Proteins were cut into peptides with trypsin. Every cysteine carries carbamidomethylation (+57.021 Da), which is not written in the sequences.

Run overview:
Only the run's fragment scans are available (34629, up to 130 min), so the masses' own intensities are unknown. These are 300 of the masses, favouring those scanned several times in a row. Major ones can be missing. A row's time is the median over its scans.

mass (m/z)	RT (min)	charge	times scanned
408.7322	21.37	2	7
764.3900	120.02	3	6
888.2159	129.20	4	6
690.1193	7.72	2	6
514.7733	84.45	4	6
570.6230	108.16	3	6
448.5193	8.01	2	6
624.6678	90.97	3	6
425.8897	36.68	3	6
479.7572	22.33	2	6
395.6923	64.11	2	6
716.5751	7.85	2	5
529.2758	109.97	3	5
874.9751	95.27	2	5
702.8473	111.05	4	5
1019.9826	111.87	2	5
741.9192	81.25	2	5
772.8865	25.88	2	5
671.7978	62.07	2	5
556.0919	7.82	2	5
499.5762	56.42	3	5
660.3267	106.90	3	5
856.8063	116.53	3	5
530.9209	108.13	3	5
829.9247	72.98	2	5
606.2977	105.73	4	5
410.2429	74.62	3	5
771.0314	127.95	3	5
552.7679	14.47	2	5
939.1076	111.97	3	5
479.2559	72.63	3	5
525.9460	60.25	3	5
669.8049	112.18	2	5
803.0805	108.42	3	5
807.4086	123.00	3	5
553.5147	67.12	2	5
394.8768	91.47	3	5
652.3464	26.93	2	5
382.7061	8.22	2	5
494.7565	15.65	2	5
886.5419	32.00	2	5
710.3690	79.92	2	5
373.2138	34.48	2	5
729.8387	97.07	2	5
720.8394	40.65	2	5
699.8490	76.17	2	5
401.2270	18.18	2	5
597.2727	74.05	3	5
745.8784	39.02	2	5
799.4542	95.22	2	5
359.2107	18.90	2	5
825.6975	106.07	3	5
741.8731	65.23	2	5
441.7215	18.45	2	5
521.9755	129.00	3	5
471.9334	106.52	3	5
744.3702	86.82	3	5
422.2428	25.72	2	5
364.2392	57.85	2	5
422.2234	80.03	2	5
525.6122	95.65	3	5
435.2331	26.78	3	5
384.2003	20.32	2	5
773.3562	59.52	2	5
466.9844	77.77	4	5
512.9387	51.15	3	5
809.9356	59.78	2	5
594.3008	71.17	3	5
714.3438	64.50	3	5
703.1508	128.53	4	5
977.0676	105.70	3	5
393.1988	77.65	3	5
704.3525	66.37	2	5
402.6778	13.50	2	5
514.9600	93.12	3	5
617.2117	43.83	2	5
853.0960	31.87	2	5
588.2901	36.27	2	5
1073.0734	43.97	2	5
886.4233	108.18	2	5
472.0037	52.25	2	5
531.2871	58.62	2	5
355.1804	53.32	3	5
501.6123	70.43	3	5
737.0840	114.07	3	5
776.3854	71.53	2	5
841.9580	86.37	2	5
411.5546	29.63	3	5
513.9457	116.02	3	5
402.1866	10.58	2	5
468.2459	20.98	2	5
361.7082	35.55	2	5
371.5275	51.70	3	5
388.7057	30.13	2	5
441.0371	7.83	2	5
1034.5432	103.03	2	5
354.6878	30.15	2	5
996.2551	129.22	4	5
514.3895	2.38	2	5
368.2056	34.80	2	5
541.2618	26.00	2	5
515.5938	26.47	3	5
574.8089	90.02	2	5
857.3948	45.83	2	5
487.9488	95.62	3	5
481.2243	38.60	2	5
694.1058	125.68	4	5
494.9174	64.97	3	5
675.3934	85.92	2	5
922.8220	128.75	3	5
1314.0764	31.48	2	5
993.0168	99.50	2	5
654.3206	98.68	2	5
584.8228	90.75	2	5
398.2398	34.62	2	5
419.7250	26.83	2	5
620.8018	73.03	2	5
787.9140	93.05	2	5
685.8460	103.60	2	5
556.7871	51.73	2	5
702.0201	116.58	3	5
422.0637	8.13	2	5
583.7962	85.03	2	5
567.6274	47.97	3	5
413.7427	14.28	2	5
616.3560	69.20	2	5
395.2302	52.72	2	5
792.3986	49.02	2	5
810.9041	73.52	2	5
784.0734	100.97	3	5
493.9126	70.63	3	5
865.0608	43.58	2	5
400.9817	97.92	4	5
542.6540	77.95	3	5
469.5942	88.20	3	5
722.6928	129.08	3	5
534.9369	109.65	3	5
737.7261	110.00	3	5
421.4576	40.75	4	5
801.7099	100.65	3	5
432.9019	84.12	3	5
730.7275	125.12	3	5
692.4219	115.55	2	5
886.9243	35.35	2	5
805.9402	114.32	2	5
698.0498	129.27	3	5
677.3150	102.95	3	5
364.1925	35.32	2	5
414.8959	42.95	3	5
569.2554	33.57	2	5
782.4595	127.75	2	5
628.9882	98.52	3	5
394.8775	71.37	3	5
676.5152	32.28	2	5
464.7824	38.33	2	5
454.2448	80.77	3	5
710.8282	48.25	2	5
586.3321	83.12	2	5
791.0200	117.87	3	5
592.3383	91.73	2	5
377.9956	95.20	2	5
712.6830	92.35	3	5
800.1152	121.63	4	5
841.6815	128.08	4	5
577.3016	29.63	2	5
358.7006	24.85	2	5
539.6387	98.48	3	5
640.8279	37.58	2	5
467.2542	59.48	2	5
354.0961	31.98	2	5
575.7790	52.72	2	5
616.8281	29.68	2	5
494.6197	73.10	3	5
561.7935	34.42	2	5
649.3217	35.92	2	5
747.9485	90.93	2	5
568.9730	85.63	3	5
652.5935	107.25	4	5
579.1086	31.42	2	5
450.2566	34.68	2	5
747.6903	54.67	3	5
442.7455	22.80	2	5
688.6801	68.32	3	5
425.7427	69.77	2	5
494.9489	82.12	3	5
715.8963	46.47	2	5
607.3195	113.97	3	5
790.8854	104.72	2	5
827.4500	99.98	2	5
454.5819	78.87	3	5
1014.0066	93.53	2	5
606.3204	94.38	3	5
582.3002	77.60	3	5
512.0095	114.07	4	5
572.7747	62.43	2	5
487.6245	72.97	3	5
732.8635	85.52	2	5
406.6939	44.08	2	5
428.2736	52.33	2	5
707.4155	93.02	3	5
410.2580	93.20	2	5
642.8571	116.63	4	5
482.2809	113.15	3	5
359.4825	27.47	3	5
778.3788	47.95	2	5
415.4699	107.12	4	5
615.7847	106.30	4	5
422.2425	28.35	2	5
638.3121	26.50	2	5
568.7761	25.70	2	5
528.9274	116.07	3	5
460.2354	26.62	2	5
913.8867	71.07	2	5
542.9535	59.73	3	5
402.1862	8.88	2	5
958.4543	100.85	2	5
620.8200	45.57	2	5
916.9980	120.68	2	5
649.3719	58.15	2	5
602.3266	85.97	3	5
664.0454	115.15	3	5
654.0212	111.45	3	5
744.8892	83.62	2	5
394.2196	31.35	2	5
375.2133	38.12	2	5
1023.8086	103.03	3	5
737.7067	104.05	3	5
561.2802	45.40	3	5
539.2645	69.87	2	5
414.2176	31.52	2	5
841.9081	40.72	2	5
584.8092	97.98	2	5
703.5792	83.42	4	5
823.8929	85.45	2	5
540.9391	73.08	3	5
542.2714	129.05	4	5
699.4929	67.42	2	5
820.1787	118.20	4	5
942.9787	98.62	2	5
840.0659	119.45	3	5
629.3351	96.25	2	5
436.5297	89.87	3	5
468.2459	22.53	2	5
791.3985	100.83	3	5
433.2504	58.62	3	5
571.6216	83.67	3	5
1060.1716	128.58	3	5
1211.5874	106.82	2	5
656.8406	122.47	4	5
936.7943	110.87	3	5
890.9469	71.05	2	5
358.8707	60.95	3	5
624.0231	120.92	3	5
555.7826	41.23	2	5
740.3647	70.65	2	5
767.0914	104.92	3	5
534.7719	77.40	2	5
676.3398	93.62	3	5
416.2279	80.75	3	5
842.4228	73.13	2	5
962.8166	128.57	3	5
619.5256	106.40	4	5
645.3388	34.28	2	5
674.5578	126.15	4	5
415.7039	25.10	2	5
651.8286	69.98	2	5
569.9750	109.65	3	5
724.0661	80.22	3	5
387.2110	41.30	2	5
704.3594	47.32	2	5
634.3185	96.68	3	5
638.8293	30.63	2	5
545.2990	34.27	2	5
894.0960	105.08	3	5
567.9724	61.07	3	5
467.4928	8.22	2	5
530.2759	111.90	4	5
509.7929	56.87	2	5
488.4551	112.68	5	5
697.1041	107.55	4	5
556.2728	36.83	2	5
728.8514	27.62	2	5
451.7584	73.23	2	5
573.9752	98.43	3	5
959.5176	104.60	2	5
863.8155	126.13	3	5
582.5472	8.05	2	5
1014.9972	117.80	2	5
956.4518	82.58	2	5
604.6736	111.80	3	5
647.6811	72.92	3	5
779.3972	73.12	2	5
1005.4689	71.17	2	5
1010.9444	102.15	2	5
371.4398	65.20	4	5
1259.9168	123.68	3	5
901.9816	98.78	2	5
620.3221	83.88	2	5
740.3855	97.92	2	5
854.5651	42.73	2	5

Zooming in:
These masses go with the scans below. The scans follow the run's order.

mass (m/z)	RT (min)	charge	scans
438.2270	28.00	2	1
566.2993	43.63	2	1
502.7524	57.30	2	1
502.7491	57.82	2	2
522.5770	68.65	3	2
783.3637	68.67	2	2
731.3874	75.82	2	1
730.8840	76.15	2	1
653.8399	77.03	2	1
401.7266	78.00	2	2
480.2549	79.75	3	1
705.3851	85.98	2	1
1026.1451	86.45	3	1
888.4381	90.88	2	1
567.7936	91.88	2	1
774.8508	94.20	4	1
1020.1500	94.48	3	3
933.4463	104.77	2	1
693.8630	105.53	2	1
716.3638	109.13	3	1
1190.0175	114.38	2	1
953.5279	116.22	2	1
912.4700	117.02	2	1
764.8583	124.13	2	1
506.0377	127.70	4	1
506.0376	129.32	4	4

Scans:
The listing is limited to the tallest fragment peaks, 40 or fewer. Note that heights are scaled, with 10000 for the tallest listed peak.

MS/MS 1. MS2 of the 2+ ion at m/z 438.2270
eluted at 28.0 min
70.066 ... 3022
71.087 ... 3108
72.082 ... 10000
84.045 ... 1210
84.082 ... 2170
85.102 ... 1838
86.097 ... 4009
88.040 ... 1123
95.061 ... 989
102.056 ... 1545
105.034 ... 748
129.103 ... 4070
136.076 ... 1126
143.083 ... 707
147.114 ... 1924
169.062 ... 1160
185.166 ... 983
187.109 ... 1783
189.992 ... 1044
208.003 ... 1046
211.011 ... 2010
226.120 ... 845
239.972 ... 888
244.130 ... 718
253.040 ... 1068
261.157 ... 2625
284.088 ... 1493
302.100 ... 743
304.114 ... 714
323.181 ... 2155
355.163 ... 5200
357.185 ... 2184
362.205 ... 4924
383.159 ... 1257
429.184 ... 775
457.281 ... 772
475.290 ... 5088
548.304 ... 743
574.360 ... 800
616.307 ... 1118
Likeliest peptide: EGDVLTNK (confidence 99%)
Ions assigned: 72.082 V immonium; 475.290 y4; 362.205 y3; 129.103 y1-H2O; 86.097 L/I immonium; 261.157 y2; 84.082 K-NH3 immonium; 147.114 y1; 102.056 a1; 284.088 b3-H2O; 383.159 b4-H2O; 84.045 E-H2O immonium; 169.062 b2-H2O; 88.040 D immonium; 574.360 y5; 457.281 y4-H2O; 302.100 b3; 244.130 y2-NH3

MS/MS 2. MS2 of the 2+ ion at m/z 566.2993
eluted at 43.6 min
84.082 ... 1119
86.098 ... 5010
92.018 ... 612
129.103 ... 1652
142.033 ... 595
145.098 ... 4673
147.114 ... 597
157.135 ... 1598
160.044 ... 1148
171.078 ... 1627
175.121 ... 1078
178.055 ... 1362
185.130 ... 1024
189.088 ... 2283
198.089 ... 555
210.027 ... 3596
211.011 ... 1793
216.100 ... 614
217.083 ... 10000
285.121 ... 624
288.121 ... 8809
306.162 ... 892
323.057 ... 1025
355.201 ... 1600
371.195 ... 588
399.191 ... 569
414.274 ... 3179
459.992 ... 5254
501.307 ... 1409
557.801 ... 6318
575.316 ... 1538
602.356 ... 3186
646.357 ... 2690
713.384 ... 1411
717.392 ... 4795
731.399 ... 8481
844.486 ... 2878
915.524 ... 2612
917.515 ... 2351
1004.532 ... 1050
Likeliest peptide: TDAIETSPAVK (confidence 99%)
Ions assigned: 217.083 b2; 288.121 b3; 731.399 y7; 86.098 L/I immonium; 602.356 y6; 414.274 y4; 844.486 y8; 915.524 y9; 189.088 a2; 129.103 y1-H2O; 355.201 int. SPAV; 157.135 int. AI-CO; 713.384 y7-H2O; 501.307 y5; 84.082 K-NH3 immonium; 185.130 int. AI; 147.114 y1
Likely co-fragmented peptide: QSSIAATGEIR (2+), giving 175.121 y1; 216.100 b2; 575.316 y5; 646.357 y6; 717.392 y7; 917.515 y9

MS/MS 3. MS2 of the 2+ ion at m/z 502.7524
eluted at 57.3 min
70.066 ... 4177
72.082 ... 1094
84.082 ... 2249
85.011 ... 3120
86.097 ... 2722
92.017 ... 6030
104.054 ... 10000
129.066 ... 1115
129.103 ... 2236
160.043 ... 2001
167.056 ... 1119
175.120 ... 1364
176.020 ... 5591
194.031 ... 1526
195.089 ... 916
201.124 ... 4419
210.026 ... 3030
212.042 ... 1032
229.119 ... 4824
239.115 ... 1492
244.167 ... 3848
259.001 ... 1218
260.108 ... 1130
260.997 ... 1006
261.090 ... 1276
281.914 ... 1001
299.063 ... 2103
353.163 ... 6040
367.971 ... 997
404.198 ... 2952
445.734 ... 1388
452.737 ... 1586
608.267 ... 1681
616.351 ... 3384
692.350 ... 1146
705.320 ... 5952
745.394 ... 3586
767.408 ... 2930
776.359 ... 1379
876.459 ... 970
Likeliest peptide: AGMELVCPK (confidence 90%)
Ions assigned: 104.054 M immonium; 70.066 P immonium; 244.167 y2; 745.394 y6; 616.351 y5; 404.198 y3; 86.097 L/I immonium; 84.082 K-NH3 immonium; 129.103 y1-H2O; 260.108 b3; 129.066 b2; 72.082 V immonium

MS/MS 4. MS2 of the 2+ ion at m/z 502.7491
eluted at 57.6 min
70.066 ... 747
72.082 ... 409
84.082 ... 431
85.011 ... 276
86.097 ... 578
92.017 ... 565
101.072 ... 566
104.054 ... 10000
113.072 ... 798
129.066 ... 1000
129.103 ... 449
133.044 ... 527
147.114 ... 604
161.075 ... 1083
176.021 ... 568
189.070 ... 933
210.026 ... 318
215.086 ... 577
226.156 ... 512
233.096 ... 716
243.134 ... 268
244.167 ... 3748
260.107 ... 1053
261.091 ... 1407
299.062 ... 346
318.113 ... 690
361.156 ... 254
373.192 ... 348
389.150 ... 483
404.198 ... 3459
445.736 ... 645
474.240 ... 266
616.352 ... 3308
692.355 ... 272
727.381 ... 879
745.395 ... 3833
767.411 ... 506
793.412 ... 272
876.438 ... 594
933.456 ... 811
The same precursor as scan 3 and at about the same time. Shared peaks include scan 3's b2, b3, y2, y3, y5 and y6.
Likeliest peptide: AGMELVCPK (confidence 99%)
Ions assigned: 104.054 M immonium; 745.395 y6; 244.167 y2; 404.198 y3; 616.352 y5; 261.091 int. ME; 161.075 int. GM-CO; 260.107 b3; 129.066 b2; 189.070 int. GM; 727.381 y6-H2O; 933.456 y8; 70.066 P immonium; 233.096 int. ME-CO; 318.113 int. GME; 147.114 y1; 876.438 y7; 86.097 L/I immonium; 101.072 a2; 133.044 C(cam) immonium; 226.156 y2-H2O; 389.150 b4; 129.103 y1-H2O; 84.082 K-NH3 immonium; 72.082 V immonium; 373.192 int. LVC; 243.134 int. EL; 361.156 a4

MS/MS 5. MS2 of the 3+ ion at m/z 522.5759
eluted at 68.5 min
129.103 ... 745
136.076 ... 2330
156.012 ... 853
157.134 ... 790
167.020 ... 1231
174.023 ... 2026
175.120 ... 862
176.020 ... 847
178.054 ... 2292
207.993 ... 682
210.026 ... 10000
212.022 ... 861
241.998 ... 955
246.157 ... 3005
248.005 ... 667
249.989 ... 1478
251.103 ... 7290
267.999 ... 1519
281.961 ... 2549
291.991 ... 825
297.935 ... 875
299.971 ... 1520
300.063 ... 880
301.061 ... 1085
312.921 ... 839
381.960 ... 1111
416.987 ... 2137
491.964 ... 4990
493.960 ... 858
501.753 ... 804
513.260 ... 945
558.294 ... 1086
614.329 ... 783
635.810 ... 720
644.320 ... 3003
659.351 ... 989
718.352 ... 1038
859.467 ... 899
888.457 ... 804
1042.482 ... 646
Likeliest peptide: DYGDLNGLNKDDAR (confidence 99%)
Ions assigned: 251.103 a2; 246.157 y2; 644.320 y12++; 136.076 Y immonium; 558.294 y10++; 718.352 y6; 175.120 y1; 501.753 y9++; 888.457 y8; 635.810 y12-NH3++

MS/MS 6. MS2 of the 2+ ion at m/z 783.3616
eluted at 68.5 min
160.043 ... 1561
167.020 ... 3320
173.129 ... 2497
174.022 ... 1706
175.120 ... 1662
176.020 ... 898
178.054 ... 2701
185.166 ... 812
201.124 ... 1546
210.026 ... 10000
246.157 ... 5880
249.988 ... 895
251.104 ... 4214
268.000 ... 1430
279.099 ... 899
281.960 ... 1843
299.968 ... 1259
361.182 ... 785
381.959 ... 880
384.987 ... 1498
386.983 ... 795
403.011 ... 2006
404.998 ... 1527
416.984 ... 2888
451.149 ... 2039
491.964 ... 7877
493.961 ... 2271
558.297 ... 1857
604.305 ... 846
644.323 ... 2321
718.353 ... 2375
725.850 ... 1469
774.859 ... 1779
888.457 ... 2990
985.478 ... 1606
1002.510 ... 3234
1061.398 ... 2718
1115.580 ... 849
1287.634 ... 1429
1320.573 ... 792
Same neutral mass as scan 5, in a different charge state and at about the same time. The peaks in common include scan 5's y1, y2, y6, y8, y10++ and y12++.
Likeliest peptide: DYGDLNGLNKDDAR (confidence 99%)
Ions assigned: 246.157 y2; 251.104 a2; 1002.510 y9; 888.457 y8; 718.353 y6; 644.323 y12++; 451.149 b4; 558.297 y10++; 774.859 precursor-NH3++; 175.120 y1; 985.478 y9-NH3; 725.850 y13++; 1287.634 y12; 279.099 b2; 1115.580 y10; 604.305 y5; 1320.573 b12; 361.182 y3

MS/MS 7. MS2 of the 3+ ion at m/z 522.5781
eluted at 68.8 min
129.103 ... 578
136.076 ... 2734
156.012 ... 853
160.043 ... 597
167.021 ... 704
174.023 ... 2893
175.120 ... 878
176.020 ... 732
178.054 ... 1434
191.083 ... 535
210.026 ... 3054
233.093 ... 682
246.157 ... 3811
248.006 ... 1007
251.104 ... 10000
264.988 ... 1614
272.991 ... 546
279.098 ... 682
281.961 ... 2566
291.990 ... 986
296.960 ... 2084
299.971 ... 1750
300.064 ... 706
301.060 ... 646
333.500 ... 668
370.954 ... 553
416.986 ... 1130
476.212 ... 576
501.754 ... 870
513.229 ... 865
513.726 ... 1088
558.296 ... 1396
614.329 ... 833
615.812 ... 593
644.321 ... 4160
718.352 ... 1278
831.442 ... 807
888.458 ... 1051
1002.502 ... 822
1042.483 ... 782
Same neutral mass as scan 6, at another charge and at about the same time. Shared peaks include that scan's b2, y1, y2, y6, y8, y9, y10++ and y12++.
Likeliest peptide: DYGDLNGLNKDDAR (confidence 99%)
Ions assigned: 251.104 a2; 644.321 y12++; 246.157 y2; 136.076 Y immonium; 558.296 y10++; 718.352 y6; 888.458 y8; 175.120 y1; 501.754 y9++; 1002.502 y9; 831.442 y7; 279.098 b2; 615.812 y11++; 476.212 y4

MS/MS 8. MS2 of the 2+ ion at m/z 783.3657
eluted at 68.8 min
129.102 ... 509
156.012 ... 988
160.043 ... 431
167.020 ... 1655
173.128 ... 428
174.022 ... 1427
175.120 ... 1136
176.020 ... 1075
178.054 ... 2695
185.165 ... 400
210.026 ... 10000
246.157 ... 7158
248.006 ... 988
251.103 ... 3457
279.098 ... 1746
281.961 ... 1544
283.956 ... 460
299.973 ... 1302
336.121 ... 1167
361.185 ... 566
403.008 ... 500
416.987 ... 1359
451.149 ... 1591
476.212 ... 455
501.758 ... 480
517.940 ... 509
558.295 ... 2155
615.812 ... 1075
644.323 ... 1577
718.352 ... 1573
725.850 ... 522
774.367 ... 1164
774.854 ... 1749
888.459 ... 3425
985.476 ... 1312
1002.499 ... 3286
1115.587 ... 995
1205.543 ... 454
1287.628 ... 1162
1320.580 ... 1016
The same neutral mass as scan 7, at another charge and at about the same time. Recurring here: that scan's y4, y6, y8, y9, y9++, y10++, y11++ and y12++.
Likeliest peptide: DYGDLNGLNKDDAR (confidence 99%)
Ions assigned: 246.157 y2; 251.103 a2; 888.459 y8; 1002.499 y9; 558.295 y10++; 774.854 precursor-NH3++; 279.098 b2; 451.149 b4; 644.323 y12++; 718.352 y6; 985.476 y9-NH3; 336.121 b3; 774.367 precursor-H2O++; 1287.628 y12; 175.120 y1; 615.812 y11++; 1320.580 b12; 1115.587 y10; 361.185 y3; 725.850 y13++; 501.758 y9++; 476.212 y4; 1205.543 b11

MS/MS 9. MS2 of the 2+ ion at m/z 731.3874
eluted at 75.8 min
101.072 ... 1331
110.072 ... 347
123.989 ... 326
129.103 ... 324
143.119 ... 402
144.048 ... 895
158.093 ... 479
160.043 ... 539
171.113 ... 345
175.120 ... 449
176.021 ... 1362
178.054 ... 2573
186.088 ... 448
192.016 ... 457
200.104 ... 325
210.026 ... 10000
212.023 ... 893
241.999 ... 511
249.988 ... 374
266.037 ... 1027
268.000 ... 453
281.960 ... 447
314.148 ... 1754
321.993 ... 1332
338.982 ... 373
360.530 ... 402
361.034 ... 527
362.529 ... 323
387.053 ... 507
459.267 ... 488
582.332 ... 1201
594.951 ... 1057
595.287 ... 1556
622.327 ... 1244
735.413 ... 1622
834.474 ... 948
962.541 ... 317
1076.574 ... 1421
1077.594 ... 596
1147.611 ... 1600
Likeliest peptide: NAQANQVLYNLGR at M+1 (confidence 99%)
Ions assigned: 314.148 b3; 735.413 y6; 1147.611 y10; 1076.574 y9; 101.072 Q immonium; 622.327 y5; 834.474 y7; 459.267 y4; 158.093 a2; 175.120 y1; 186.088 b2; 962.541 y8

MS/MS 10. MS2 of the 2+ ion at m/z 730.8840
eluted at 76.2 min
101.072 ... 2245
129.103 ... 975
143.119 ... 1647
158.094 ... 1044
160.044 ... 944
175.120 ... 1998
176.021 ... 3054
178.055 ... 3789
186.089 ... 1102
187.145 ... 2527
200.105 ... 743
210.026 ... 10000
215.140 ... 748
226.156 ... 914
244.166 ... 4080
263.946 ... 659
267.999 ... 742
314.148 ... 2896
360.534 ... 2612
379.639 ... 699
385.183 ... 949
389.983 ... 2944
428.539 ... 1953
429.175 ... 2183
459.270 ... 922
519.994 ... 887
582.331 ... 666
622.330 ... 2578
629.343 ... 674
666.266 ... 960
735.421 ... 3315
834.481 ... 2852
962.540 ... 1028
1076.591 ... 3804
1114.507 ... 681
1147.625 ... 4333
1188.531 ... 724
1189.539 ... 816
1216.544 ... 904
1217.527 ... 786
Likeliest peptide: NAQANQVLYNLGR (confidence 99%)
Ions assigned: 1147.625 y10; 1076.591 y9; 735.421 y6; 314.148 b3; 834.481 y7; 622.330 y5; 101.072 Q immonium; 175.120 y1; 186.089 b2; 158.094 a2; 962.540 y8; 385.183 b4; 459.270 y4

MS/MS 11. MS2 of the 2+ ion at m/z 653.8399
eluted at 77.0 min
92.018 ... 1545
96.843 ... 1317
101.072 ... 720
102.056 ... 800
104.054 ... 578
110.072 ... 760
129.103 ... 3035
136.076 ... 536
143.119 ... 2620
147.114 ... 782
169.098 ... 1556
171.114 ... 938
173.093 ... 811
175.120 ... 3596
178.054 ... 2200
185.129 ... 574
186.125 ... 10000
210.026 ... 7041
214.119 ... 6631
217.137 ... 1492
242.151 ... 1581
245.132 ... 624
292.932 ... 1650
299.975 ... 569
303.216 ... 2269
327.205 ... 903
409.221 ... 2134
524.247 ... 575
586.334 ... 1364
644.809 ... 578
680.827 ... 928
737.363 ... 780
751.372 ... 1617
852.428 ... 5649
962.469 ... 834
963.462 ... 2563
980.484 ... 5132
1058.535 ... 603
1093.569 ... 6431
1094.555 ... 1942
Likeliest peptide: NVLQTNIDAYR (confidence 99%)
Ions assigned: 186.125 a2; 214.119 b2; 1093.569 y9; 852.428 y7; 980.484 y8; 175.120 y1; 963.462 y8-NH3; 409.221 y3; 751.372 y6; 242.151 int. LQ; 327.205 b3; 962.469 y8-H2O; 101.072 Q immonium; 524.247 y4; 136.076 Y immonium

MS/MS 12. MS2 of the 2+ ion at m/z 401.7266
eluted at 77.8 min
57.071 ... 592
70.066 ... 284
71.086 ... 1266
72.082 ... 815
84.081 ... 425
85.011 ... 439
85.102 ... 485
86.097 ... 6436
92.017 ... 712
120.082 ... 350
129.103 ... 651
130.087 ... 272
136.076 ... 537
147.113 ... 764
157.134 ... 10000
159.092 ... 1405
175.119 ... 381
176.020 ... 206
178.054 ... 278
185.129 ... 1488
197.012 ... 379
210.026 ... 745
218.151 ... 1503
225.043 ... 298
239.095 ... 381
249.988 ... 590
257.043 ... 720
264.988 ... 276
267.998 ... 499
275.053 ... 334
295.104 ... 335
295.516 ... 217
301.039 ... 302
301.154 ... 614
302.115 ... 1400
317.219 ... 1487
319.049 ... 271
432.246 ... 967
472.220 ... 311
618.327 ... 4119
Likeliest peptide: AIWDVAK (confidence 99%)
Ions assigned: 157.134 a2; 86.097 L/I immonium; 618.327 y5; 218.151 y2; 185.129 b2; 317.219 y3; 159.092 W immonium; 302.115 int. WD; 432.246 y4; 72.082 V immonium; 147.113 y1; 129.103 y1-H2O; 301.154 y5-NH3++; 84.081 K-NH3 immonium; 472.220 int. WDVA; 130.087 y1-NH3

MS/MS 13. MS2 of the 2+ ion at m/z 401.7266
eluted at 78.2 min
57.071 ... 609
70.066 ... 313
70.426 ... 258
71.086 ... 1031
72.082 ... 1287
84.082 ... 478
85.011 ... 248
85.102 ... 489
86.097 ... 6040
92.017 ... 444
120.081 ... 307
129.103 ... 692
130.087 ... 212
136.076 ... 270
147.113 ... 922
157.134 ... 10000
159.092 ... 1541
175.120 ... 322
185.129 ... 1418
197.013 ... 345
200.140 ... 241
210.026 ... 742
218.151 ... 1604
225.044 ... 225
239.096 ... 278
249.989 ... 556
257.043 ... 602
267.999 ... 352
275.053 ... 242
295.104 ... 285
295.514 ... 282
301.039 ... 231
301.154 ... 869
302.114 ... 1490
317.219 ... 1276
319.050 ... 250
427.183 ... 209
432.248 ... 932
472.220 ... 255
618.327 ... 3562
Same precursor as scan 12 and at about the same time. Shared peaks include that scan's b2, y1, y2, y3, y4 and y5.
Likeliest peptide: AIWDVAK (confidence 99%)
Ions assigned: 157.134 a2; 86.097 L/I immonium; 618.327 y5; 218.151 y2; 159.092 W immonium; 302.114 int. WD; 185.129 b2; 72.082 V immonium; 317.219 y3; 432.248 y4; 147.113 y1; 301.154 y5-NH3++; 129.103 y1-H2O; 84.082 K-NH3 immonium; 472.220 int. WDVA; 200.140 y2-H2O; 130.087 y1-NH3

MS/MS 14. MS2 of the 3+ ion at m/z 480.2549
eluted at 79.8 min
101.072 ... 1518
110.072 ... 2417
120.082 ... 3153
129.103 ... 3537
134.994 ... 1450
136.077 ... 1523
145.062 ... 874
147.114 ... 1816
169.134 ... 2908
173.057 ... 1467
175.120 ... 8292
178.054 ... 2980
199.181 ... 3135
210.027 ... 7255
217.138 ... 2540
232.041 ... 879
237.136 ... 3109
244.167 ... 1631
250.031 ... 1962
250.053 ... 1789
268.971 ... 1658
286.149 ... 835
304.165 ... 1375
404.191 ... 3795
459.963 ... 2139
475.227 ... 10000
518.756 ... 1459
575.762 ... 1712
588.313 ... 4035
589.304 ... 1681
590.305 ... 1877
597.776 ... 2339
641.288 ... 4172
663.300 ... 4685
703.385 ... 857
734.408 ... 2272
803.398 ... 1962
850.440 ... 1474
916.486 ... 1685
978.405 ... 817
Likeliest peptide: unknown
Several fragments fit a peptide of similar m/z: DGLVHISQLANDR (3+), giving 173.057 b2; 175.120 y1; 404.191 y3; 475.227 y4; 588.313 y5; 803.398 y7; 850.440 b8; 916.486 y8

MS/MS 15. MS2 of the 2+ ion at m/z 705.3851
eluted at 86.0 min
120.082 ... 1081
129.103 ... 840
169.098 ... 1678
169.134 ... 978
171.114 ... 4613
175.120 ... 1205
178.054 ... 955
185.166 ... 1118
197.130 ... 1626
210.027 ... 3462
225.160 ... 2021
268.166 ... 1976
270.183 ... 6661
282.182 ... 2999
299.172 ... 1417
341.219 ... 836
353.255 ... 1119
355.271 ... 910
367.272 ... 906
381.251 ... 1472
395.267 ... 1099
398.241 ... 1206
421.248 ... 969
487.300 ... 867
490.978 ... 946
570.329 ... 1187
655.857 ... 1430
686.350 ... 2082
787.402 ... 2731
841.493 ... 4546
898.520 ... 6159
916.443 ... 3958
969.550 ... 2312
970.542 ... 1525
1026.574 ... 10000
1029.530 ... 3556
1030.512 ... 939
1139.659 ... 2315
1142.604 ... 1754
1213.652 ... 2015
Likeliest peptide: VPALIETPEDVAR (confidence 99%)
Ions assigned: 916.443 y8; 1029.530 y9; 282.182 int. PAL; 787.402 y7; 686.350 y6; 1213.652 y11; 268.166 b3; 1142.604 y10; 197.130 b2; 381.251 b4; 655.857 y12++; 175.120 y1; 353.255 a4; 395.267 int. PALI; 169.134 a2
Likely co-fragmented peptide: VAVIGAGPSGLAQLR (2+), giving 171.114 b2; 270.183 b3; 487.300 y4; 841.493 y8; 898.520 y9; 969.550 y10; 1026.574 y11; 1139.659 y12

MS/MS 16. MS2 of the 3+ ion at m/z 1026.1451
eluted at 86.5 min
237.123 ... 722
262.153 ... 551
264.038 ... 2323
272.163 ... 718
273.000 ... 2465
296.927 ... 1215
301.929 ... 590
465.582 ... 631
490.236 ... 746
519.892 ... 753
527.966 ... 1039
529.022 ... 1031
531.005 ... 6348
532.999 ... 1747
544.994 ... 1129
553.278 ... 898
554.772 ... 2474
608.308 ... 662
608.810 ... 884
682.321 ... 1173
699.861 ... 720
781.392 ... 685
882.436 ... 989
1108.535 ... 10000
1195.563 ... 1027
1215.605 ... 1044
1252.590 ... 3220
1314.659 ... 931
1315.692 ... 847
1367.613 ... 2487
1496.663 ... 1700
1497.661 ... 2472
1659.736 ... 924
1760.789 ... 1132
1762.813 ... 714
Likeliest peptide: SLAM[Oxidation]AKPLSDGQVTYEDGSPETVEQYSR at M+2 (confidence 98%)
Ions assigned: 1108.535 y9; 1252.590 y11; 1367.613 y12; 554.772 y9++; 1497.661 y13 13C; 1496.663 y13; 682.321 y5; 1760.789 y15; 1215.605 b12; 1195.563 y10; 882.436 y7; 1659.736 y14; 553.278 y4; 608.810 b12++ 13C; 490.236 b5; 699.861 b14-NH3++; 272.163 b3; 781.392 y6; 608.308 b12++; 262.153 y2

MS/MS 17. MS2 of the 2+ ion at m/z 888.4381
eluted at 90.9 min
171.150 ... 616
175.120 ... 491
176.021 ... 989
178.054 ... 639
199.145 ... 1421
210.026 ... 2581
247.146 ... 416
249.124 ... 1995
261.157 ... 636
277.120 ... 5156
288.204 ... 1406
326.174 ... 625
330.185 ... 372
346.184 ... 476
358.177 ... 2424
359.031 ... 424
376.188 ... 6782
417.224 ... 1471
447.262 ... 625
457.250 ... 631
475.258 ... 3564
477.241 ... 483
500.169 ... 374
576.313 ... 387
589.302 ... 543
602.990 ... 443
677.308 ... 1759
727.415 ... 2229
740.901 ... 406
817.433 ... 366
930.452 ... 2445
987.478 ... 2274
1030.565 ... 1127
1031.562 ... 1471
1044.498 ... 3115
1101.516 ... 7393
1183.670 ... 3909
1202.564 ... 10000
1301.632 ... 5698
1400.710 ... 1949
Likeliest peptide: EFVVVTGGGPGVMEAGNR (confidence 99%)
Ions assigned: 1202.564 y13; 1101.516 y12; 376.188 b3; 1301.632 y14; 277.120 b2; 475.258 b4; 1044.498 y11; 930.452 y9; 358.177 b3-H2O; 987.478 y10; 249.124 a2; 1400.710 y15; 677.308 y6; 417.224 y4; 199.145 int. VV; 457.250 b4-H2O; 447.262 a4; 171.150 int. VV-CO; 175.120 y1; 346.184 y3; 247.146 int. FV

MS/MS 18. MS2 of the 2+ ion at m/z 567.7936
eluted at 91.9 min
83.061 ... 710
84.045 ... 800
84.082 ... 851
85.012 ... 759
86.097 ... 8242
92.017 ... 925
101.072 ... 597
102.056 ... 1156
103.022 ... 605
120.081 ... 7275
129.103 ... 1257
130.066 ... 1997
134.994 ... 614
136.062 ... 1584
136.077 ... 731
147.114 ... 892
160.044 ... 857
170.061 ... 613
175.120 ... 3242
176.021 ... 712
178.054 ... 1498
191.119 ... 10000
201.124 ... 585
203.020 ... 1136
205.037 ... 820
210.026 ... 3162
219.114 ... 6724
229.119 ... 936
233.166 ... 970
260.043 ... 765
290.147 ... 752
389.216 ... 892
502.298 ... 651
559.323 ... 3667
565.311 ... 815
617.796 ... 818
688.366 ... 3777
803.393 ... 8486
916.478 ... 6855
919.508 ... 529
Likeliest peptide: AFLDEGLVDR (confidence 99%)
Ions assigned: 191.119 a2; 803.393 y7; 86.097 L/I immonium; 120.081 F immonium; 916.478 y8; 219.114 b2; 688.366 y6; 559.323 y5; 175.120 y1; 102.056 E immonium; 229.119 int. LD; 389.216 y3; 84.045 E-H2O immonium; 290.147 y2; 502.298 y4; 201.124 int. LD-CO

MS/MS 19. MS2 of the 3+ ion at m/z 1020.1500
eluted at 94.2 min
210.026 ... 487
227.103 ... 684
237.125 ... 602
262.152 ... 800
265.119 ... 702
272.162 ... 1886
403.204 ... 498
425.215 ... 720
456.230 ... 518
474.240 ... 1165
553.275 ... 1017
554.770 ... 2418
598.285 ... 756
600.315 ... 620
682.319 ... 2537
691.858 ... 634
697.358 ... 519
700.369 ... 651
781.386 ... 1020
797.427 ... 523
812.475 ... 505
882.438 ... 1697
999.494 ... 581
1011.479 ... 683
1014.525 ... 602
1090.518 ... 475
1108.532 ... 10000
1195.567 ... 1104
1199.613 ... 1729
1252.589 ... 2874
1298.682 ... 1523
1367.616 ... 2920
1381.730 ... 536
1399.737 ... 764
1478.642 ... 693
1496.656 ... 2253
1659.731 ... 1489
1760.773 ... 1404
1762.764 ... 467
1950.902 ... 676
Likeliest peptide: SLAMAKPLSDGQVTYEDGSPETVEQYSR (confidence 99%)
Ions assigned: 1108.532 y9; 1367.616 y12; 1252.589 y11; 682.319 y5; 554.770 y9++; 1496.656 y13; 272.162 b3; 1199.613 b12; 882.438 y7; 1298.682 b13; 1659.731 y14; 1760.773 y15; 474.240 b5; 1195.567 y10; 781.386 y6; 553.275 y4; 262.152 y2; 1399.737 b14; 598.285 y10++; 425.215 y3; 265.119 int. TY; 1478.642 y13-H2O; 227.103 int. PE; 1011.479 y8; 1950.902 b19; 700.369 b14++; 691.858 b14-NH3++; 600.315 b12++; 1014.525 b10; 237.125 int. TY-CO; 1381.730 b14-H2O; 456.230 b5-H2O; 812.475 b8; 403.204 b4; 1090.518 y9-H2O

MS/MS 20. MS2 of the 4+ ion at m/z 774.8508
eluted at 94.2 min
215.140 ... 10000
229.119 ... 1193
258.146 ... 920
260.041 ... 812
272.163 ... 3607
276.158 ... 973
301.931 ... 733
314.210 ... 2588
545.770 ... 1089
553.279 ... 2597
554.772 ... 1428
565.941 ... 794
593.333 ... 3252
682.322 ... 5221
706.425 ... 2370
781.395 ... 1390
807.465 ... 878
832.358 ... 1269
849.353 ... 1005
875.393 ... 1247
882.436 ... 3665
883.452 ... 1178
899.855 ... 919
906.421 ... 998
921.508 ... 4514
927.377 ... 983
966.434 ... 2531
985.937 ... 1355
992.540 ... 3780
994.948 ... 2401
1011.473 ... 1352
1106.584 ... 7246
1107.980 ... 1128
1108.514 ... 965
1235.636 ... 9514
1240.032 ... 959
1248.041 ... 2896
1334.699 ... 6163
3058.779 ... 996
Likeliest peptide: SLAMAKPLSDGQVTYEDGSPETVEQYSR and a calcium ion in place of two protons (+37.947 Da), position not fixed by the fragments (confidence 40%); or anything else (confidence 60%)
Ions assigned: 682.322 y5; 882.436 y7; 272.163 b3; 1248.041 y22++; 553.279 y4; 994.948 b19++; 554.772 y9++; 781.395 y6; 985.937 b19-H2O++; 1011.473 y8; 1107.980 b21++; 545.770 y9-H2O++; 849.353 y14++; 1108.514 y9; 899.855 y15++

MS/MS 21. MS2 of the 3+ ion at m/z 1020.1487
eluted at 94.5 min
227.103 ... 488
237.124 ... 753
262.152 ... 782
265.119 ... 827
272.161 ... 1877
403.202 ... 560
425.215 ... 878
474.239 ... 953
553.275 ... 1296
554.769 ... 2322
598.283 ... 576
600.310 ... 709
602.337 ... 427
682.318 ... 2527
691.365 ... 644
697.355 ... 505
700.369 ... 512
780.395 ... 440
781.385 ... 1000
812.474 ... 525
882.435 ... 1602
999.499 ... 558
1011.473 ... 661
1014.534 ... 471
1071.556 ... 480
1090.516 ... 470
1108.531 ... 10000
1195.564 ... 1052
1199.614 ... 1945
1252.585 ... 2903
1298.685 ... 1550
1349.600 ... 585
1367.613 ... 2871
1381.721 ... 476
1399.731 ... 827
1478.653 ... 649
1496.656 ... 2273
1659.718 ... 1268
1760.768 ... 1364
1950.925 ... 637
The same precursor as scan 19 and at about the same time. Recurring here: that scan's y9++, y10, y10++, y11, y12, y13, y14 and y15.
Likeliest peptide: SLAMAKPLSDGQVTYEDGSPETVEQYSR (confidence 99%)
Ions assigned: 1108.531 y9; 1252.585 y11; 1367.613 y12; 682.318 y5; 554.769 y9++; 1496.656 y13; 1199.614 b12; 272.161 b3; 882.435 y7; 1298.685 b13; 1760.768 y15; 553.275 y4; 1659.718 y14; 1195.564 y10; 781.385 y6; 474.239 b5; 425.215 y3; 265.119 int. TY; 1399.731 b14; 262.152 y2; 237.124 int. TY-CO; 600.310 b12++; 1011.473 y8; 1478.653 y13-H2O; 691.365 b14-H2O++; 1950.925 b19; 1349.600 y12-H2O; 598.283 y10++; 403.202 b4; 812.474 b8; 700.369 b14++; 227.103 int. PE; 1071.556 b11; 1381.721 b14-H2O; 1014.534 b10; 1090.516 y9-H2O; 602.337 b6

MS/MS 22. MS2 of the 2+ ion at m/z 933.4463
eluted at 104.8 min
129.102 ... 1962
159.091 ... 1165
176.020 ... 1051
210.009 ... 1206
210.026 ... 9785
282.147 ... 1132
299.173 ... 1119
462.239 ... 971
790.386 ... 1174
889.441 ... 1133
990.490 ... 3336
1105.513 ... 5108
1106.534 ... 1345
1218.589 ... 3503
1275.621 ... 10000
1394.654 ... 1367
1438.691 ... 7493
Likeliest peptide: EGLQYGLDTVEQATGER (confidence 90%)
Ions assigned: 1275.621 y12; 1438.691 y13; 1105.513 y10; 1218.589 y11; 990.490 y9; 889.441 y8; 282.147 b3-H2O; 299.173 int. GLQ; 462.239 y4

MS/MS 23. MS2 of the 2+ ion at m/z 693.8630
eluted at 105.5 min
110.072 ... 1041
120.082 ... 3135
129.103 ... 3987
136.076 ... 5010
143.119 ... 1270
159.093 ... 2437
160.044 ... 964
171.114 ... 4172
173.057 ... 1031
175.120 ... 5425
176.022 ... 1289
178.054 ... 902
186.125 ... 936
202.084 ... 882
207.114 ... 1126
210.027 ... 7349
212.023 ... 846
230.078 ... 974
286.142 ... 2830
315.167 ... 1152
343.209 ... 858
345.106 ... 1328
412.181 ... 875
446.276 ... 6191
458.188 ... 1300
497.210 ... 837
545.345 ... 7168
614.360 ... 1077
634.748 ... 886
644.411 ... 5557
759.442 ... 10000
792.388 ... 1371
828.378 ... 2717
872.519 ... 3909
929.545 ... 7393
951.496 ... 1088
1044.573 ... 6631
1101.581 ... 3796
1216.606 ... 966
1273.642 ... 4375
Likeliest peptide: LGDGN[Deamidated]GLDVVSAIR (confidence 99%)
Ions assigned: 759.442 y7; 929.545 y9; 545.345 y5; 1044.573 y10; 446.276 y4; 644.411 y6; 175.120 y1; 1273.642 y13; 171.114 b2; 872.519 y8; 1101.581 y11; 286.142 b3; 345.106 int. GDGN[Deamidated]; 458.188 b5; 143.119 a2; 173.057 int. GD; 230.078 int. GDG; 1216.606 y12

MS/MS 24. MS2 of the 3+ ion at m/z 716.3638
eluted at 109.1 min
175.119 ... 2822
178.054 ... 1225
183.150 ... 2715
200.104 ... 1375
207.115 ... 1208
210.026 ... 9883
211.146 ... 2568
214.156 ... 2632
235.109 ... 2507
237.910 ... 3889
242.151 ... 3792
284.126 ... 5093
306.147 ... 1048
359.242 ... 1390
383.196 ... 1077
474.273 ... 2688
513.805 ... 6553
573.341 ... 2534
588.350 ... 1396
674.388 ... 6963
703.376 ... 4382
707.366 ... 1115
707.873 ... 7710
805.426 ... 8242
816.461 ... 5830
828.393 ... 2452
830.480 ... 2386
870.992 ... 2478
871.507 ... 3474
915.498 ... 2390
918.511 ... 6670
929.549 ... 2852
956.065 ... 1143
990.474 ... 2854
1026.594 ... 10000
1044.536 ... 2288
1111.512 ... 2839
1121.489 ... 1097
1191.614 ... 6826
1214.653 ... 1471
Likeliest peptide: DDKNSPIYGMPILDVDKAR (confidence 90%)
Ions assigned: 1026.594 y9; 513.805 y9++; 816.461 y7; 703.376 y6; 929.549 y8; 175.119 y1; 1214.653 y11; 588.350 y5; 1121.489 b10

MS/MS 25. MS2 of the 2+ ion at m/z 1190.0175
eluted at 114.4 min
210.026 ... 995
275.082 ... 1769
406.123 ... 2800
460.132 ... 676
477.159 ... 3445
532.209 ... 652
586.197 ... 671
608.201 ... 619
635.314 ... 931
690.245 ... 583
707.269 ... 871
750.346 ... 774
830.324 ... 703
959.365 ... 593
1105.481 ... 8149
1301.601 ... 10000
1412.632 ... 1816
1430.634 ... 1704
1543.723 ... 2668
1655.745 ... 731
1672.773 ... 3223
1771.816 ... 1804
Likeliest peptide: CNMAMVELEPVPEEDDMLEK (confidence 99%)
Ions assigned: 1301.601 y11; 1105.481 y9; 477.159 b4; 1672.773 y14; 406.123 b3; 1543.723 y13; 1412.632 y12-H2O; 1771.816 y15; 275.082 b2; 1430.634 y12; 635.314 y5; 707.269 b6; 750.346 y6; 1655.745 y14-NH3; 460.132 b4-NH3; 608.201 b5; 690.245 b6-NH3

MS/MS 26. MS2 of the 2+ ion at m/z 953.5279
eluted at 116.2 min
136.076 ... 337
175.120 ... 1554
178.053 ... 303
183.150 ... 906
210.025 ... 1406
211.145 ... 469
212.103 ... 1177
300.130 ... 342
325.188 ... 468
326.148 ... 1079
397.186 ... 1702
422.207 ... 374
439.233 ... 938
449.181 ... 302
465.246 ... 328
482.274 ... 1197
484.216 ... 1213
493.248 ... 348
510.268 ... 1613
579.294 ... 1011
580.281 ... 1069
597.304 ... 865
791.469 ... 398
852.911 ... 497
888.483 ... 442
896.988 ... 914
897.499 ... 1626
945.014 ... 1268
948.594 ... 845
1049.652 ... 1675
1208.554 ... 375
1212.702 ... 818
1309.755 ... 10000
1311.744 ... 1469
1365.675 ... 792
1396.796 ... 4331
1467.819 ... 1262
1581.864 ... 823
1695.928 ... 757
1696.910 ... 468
Likeliest peptide: LPNNASPYTSTIIFLVR (confidence 99%)
Ions assigned: 1309.755 y11; 1396.796 y12; 397.186 int. PNNA; 1049.652 y9; 510.268 b5; 175.120 y1; 945.014 precursor-NH3++; 1467.819 y13; 484.216 int. PNNAS; 482.274 a5; 212.103 int. PN; 326.148 int. PNN; 580.281 b6-NH3; 579.294 b6-H2O; 439.233 b4; 896.988 y16++; 183.150 a2; 597.304 b6; 948.594 y8; 1581.864 y14; 1212.702 y10; 1695.928 y15; 211.145 b2; 325.188 b3; 888.483 y16-NH3++; 422.207 b4-NH3; 493.248 b5-NH3; 300.130 int. NNA; 136.076 Y immonium

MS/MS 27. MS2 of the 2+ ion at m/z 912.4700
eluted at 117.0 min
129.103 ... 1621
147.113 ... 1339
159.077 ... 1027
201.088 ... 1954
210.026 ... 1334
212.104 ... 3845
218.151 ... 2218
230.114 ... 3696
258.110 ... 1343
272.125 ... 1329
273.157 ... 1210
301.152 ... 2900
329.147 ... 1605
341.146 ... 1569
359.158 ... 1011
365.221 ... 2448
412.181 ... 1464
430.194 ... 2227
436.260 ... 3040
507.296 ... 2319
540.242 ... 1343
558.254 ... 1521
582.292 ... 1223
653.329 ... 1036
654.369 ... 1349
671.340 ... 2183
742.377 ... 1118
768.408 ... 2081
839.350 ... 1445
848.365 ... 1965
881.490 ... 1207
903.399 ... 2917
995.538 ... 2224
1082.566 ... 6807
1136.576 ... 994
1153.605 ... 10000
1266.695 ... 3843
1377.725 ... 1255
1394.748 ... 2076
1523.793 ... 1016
Likeliest peptide: ASAAEQLASNLNFAAFAK (confidence 99%)
Ions assigned: 1153.605 y11; 1082.566 y10; 212.104 b3-H2O; 1266.695 y12; 230.114 b3; 436.260 y4; 301.152 b4; 365.221 y3; 507.296 y5; 430.194 b5; 995.538 y9; 218.151 y2; 671.340 b7; 768.408 y7; 1394.748 y13; 201.088 int. AE; 129.103 y1-H2O; 329.147 int. AEQ; 558.254 b6; 412.181 b5-H2O; 654.369 y6; 258.110 int. EQ; 540.242 b6-H2O; 147.113 y1; 272.125 int. AAE; 1377.725 y13-NH3; 273.157 a4; 881.490 y8; 742.377 b8; 653.329 b7-H2O; 159.077 b2; 1523.793 y14; 359.158 int. SAAE; 1136.576 y11-NH3

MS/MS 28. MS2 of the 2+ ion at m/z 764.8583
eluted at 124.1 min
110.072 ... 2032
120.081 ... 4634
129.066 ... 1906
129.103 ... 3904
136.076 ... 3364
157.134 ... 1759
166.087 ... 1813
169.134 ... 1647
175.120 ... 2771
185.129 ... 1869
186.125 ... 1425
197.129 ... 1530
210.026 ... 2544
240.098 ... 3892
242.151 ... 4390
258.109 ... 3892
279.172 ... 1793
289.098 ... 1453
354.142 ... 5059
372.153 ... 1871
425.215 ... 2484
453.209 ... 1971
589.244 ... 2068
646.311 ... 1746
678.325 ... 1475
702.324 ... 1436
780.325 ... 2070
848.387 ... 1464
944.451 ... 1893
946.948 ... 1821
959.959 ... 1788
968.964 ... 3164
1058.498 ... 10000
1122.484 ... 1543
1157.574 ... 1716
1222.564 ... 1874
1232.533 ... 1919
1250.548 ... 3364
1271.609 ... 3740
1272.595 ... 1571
Likeliest peptide: EQNVGGEILCQIF + a sodium ion in place of a proton (+21.982 Da) (site open) (confidence 90%)
Ions assigned: 1058.498 y9; 354.142 b3-H2O; 120.081 F immonium; 242.151 int. QI; 240.098 b2-H2O; 258.109 b2; 1271.609 y11; 1250.548 b11; 453.209 b4-H2O; 1232.533 b11-H2O; 944.451 y7; 372.153 b3; 166.087 y1; 279.172 y2; 1157.574 y10; 1122.484 b10; 289.098 int. CQ

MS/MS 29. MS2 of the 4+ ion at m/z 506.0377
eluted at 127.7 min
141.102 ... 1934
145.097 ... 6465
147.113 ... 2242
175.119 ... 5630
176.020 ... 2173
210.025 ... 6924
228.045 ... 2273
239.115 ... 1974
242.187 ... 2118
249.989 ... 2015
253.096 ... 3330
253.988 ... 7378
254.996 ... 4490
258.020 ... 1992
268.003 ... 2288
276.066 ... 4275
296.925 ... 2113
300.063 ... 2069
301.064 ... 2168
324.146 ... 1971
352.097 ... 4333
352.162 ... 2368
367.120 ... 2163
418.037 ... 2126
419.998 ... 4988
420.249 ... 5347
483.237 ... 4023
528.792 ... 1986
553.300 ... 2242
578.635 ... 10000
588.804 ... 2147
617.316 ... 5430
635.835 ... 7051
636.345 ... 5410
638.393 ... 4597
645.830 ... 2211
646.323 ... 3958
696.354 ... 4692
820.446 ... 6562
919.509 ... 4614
Likeliest peptide: LKLPDALVDHVEATVSSVK (confidence 90%)
Ions assigned: 635.835 y12++; 820.446 y8; 420.249 y4; 919.509 y9; 638.393 b6; 352.162 int. VDH; 147.113 y1; 242.187 b2; 528.792 y10++

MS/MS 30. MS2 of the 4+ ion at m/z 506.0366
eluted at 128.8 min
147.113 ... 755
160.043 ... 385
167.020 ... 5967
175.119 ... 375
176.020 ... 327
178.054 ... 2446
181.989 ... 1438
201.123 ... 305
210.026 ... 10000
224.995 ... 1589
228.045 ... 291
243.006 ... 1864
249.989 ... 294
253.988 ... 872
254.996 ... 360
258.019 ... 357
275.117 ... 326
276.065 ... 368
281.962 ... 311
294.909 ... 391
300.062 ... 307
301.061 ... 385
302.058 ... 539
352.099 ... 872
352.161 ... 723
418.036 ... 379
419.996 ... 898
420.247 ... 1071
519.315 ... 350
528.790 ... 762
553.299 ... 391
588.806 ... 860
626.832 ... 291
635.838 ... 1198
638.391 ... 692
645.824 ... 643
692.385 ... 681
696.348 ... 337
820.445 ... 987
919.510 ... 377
Same precursor as scan 29. Recurring here: that scan's b6, y1, y4, y8, y9, y10++ and y12++.
Likeliest peptide: LKLPDALVDHVEATVSSVK (confidence 90%)
Ions assigned: 635.838 y12++; 420.247 y4; 820.445 y8; 528.790 y10++; 147.113 y1; 638.391 b6; 692.385 y13++; 919.510 y9; 519.315 y5; 626.832 y12-H2O++

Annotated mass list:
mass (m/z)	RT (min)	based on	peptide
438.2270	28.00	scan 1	EGDVLTNK
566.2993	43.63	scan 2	TDAIETSPAVK
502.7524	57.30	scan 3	AGMELVCPK
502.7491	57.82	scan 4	AGMELVCPK
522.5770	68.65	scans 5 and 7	DYGDLNGLNKDDAR
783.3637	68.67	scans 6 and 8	DYGDLNGLNKDDAR
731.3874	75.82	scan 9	NAQANQVLYNLGR at M+1
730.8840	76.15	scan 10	NAQANQVLYNLGR
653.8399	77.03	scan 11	NVLQTNIDAYR
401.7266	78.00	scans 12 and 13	AIWDVAK
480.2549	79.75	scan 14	no label
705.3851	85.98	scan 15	VPALIETPEDVAR
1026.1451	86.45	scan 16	SLAM[Oxidation]AKPLSDGQVTYEDGSPETVEQYSR at M+2
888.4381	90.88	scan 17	EFVVVTGGGPGVMEAGNR
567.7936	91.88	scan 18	AFLDEGLVDR
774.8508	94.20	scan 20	SLAMAKPLSDGQVTYEDGSPETVEQYSR, carrying a calcium ion in place of two protons (+37.947 Da) at an undetermined site (only a guess)
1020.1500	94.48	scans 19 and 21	SLAMAKPLSDGQVTYEDGSPETVEQYSR
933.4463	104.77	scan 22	EGLQYGLDTVEQATGER
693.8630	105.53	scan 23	LGDGN[Deamidated]GLDVVSAIR
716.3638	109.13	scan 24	DDKNSPIYGMPILDVDKAR
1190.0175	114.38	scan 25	CNMAMVELEPVPEEDDMLEK
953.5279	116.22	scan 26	LPNNASPYTSTIIFLVR
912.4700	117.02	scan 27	ASAAEQLASNLNFAAFAK
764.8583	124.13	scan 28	EQNVGGEILCQIF and a sodium ion in place of a proton (+21.982 Da), position not fixed by the fragments
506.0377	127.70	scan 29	LKLPDALVDHVEATVSSVK
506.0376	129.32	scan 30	LKLPDALVDHVEATVSSVK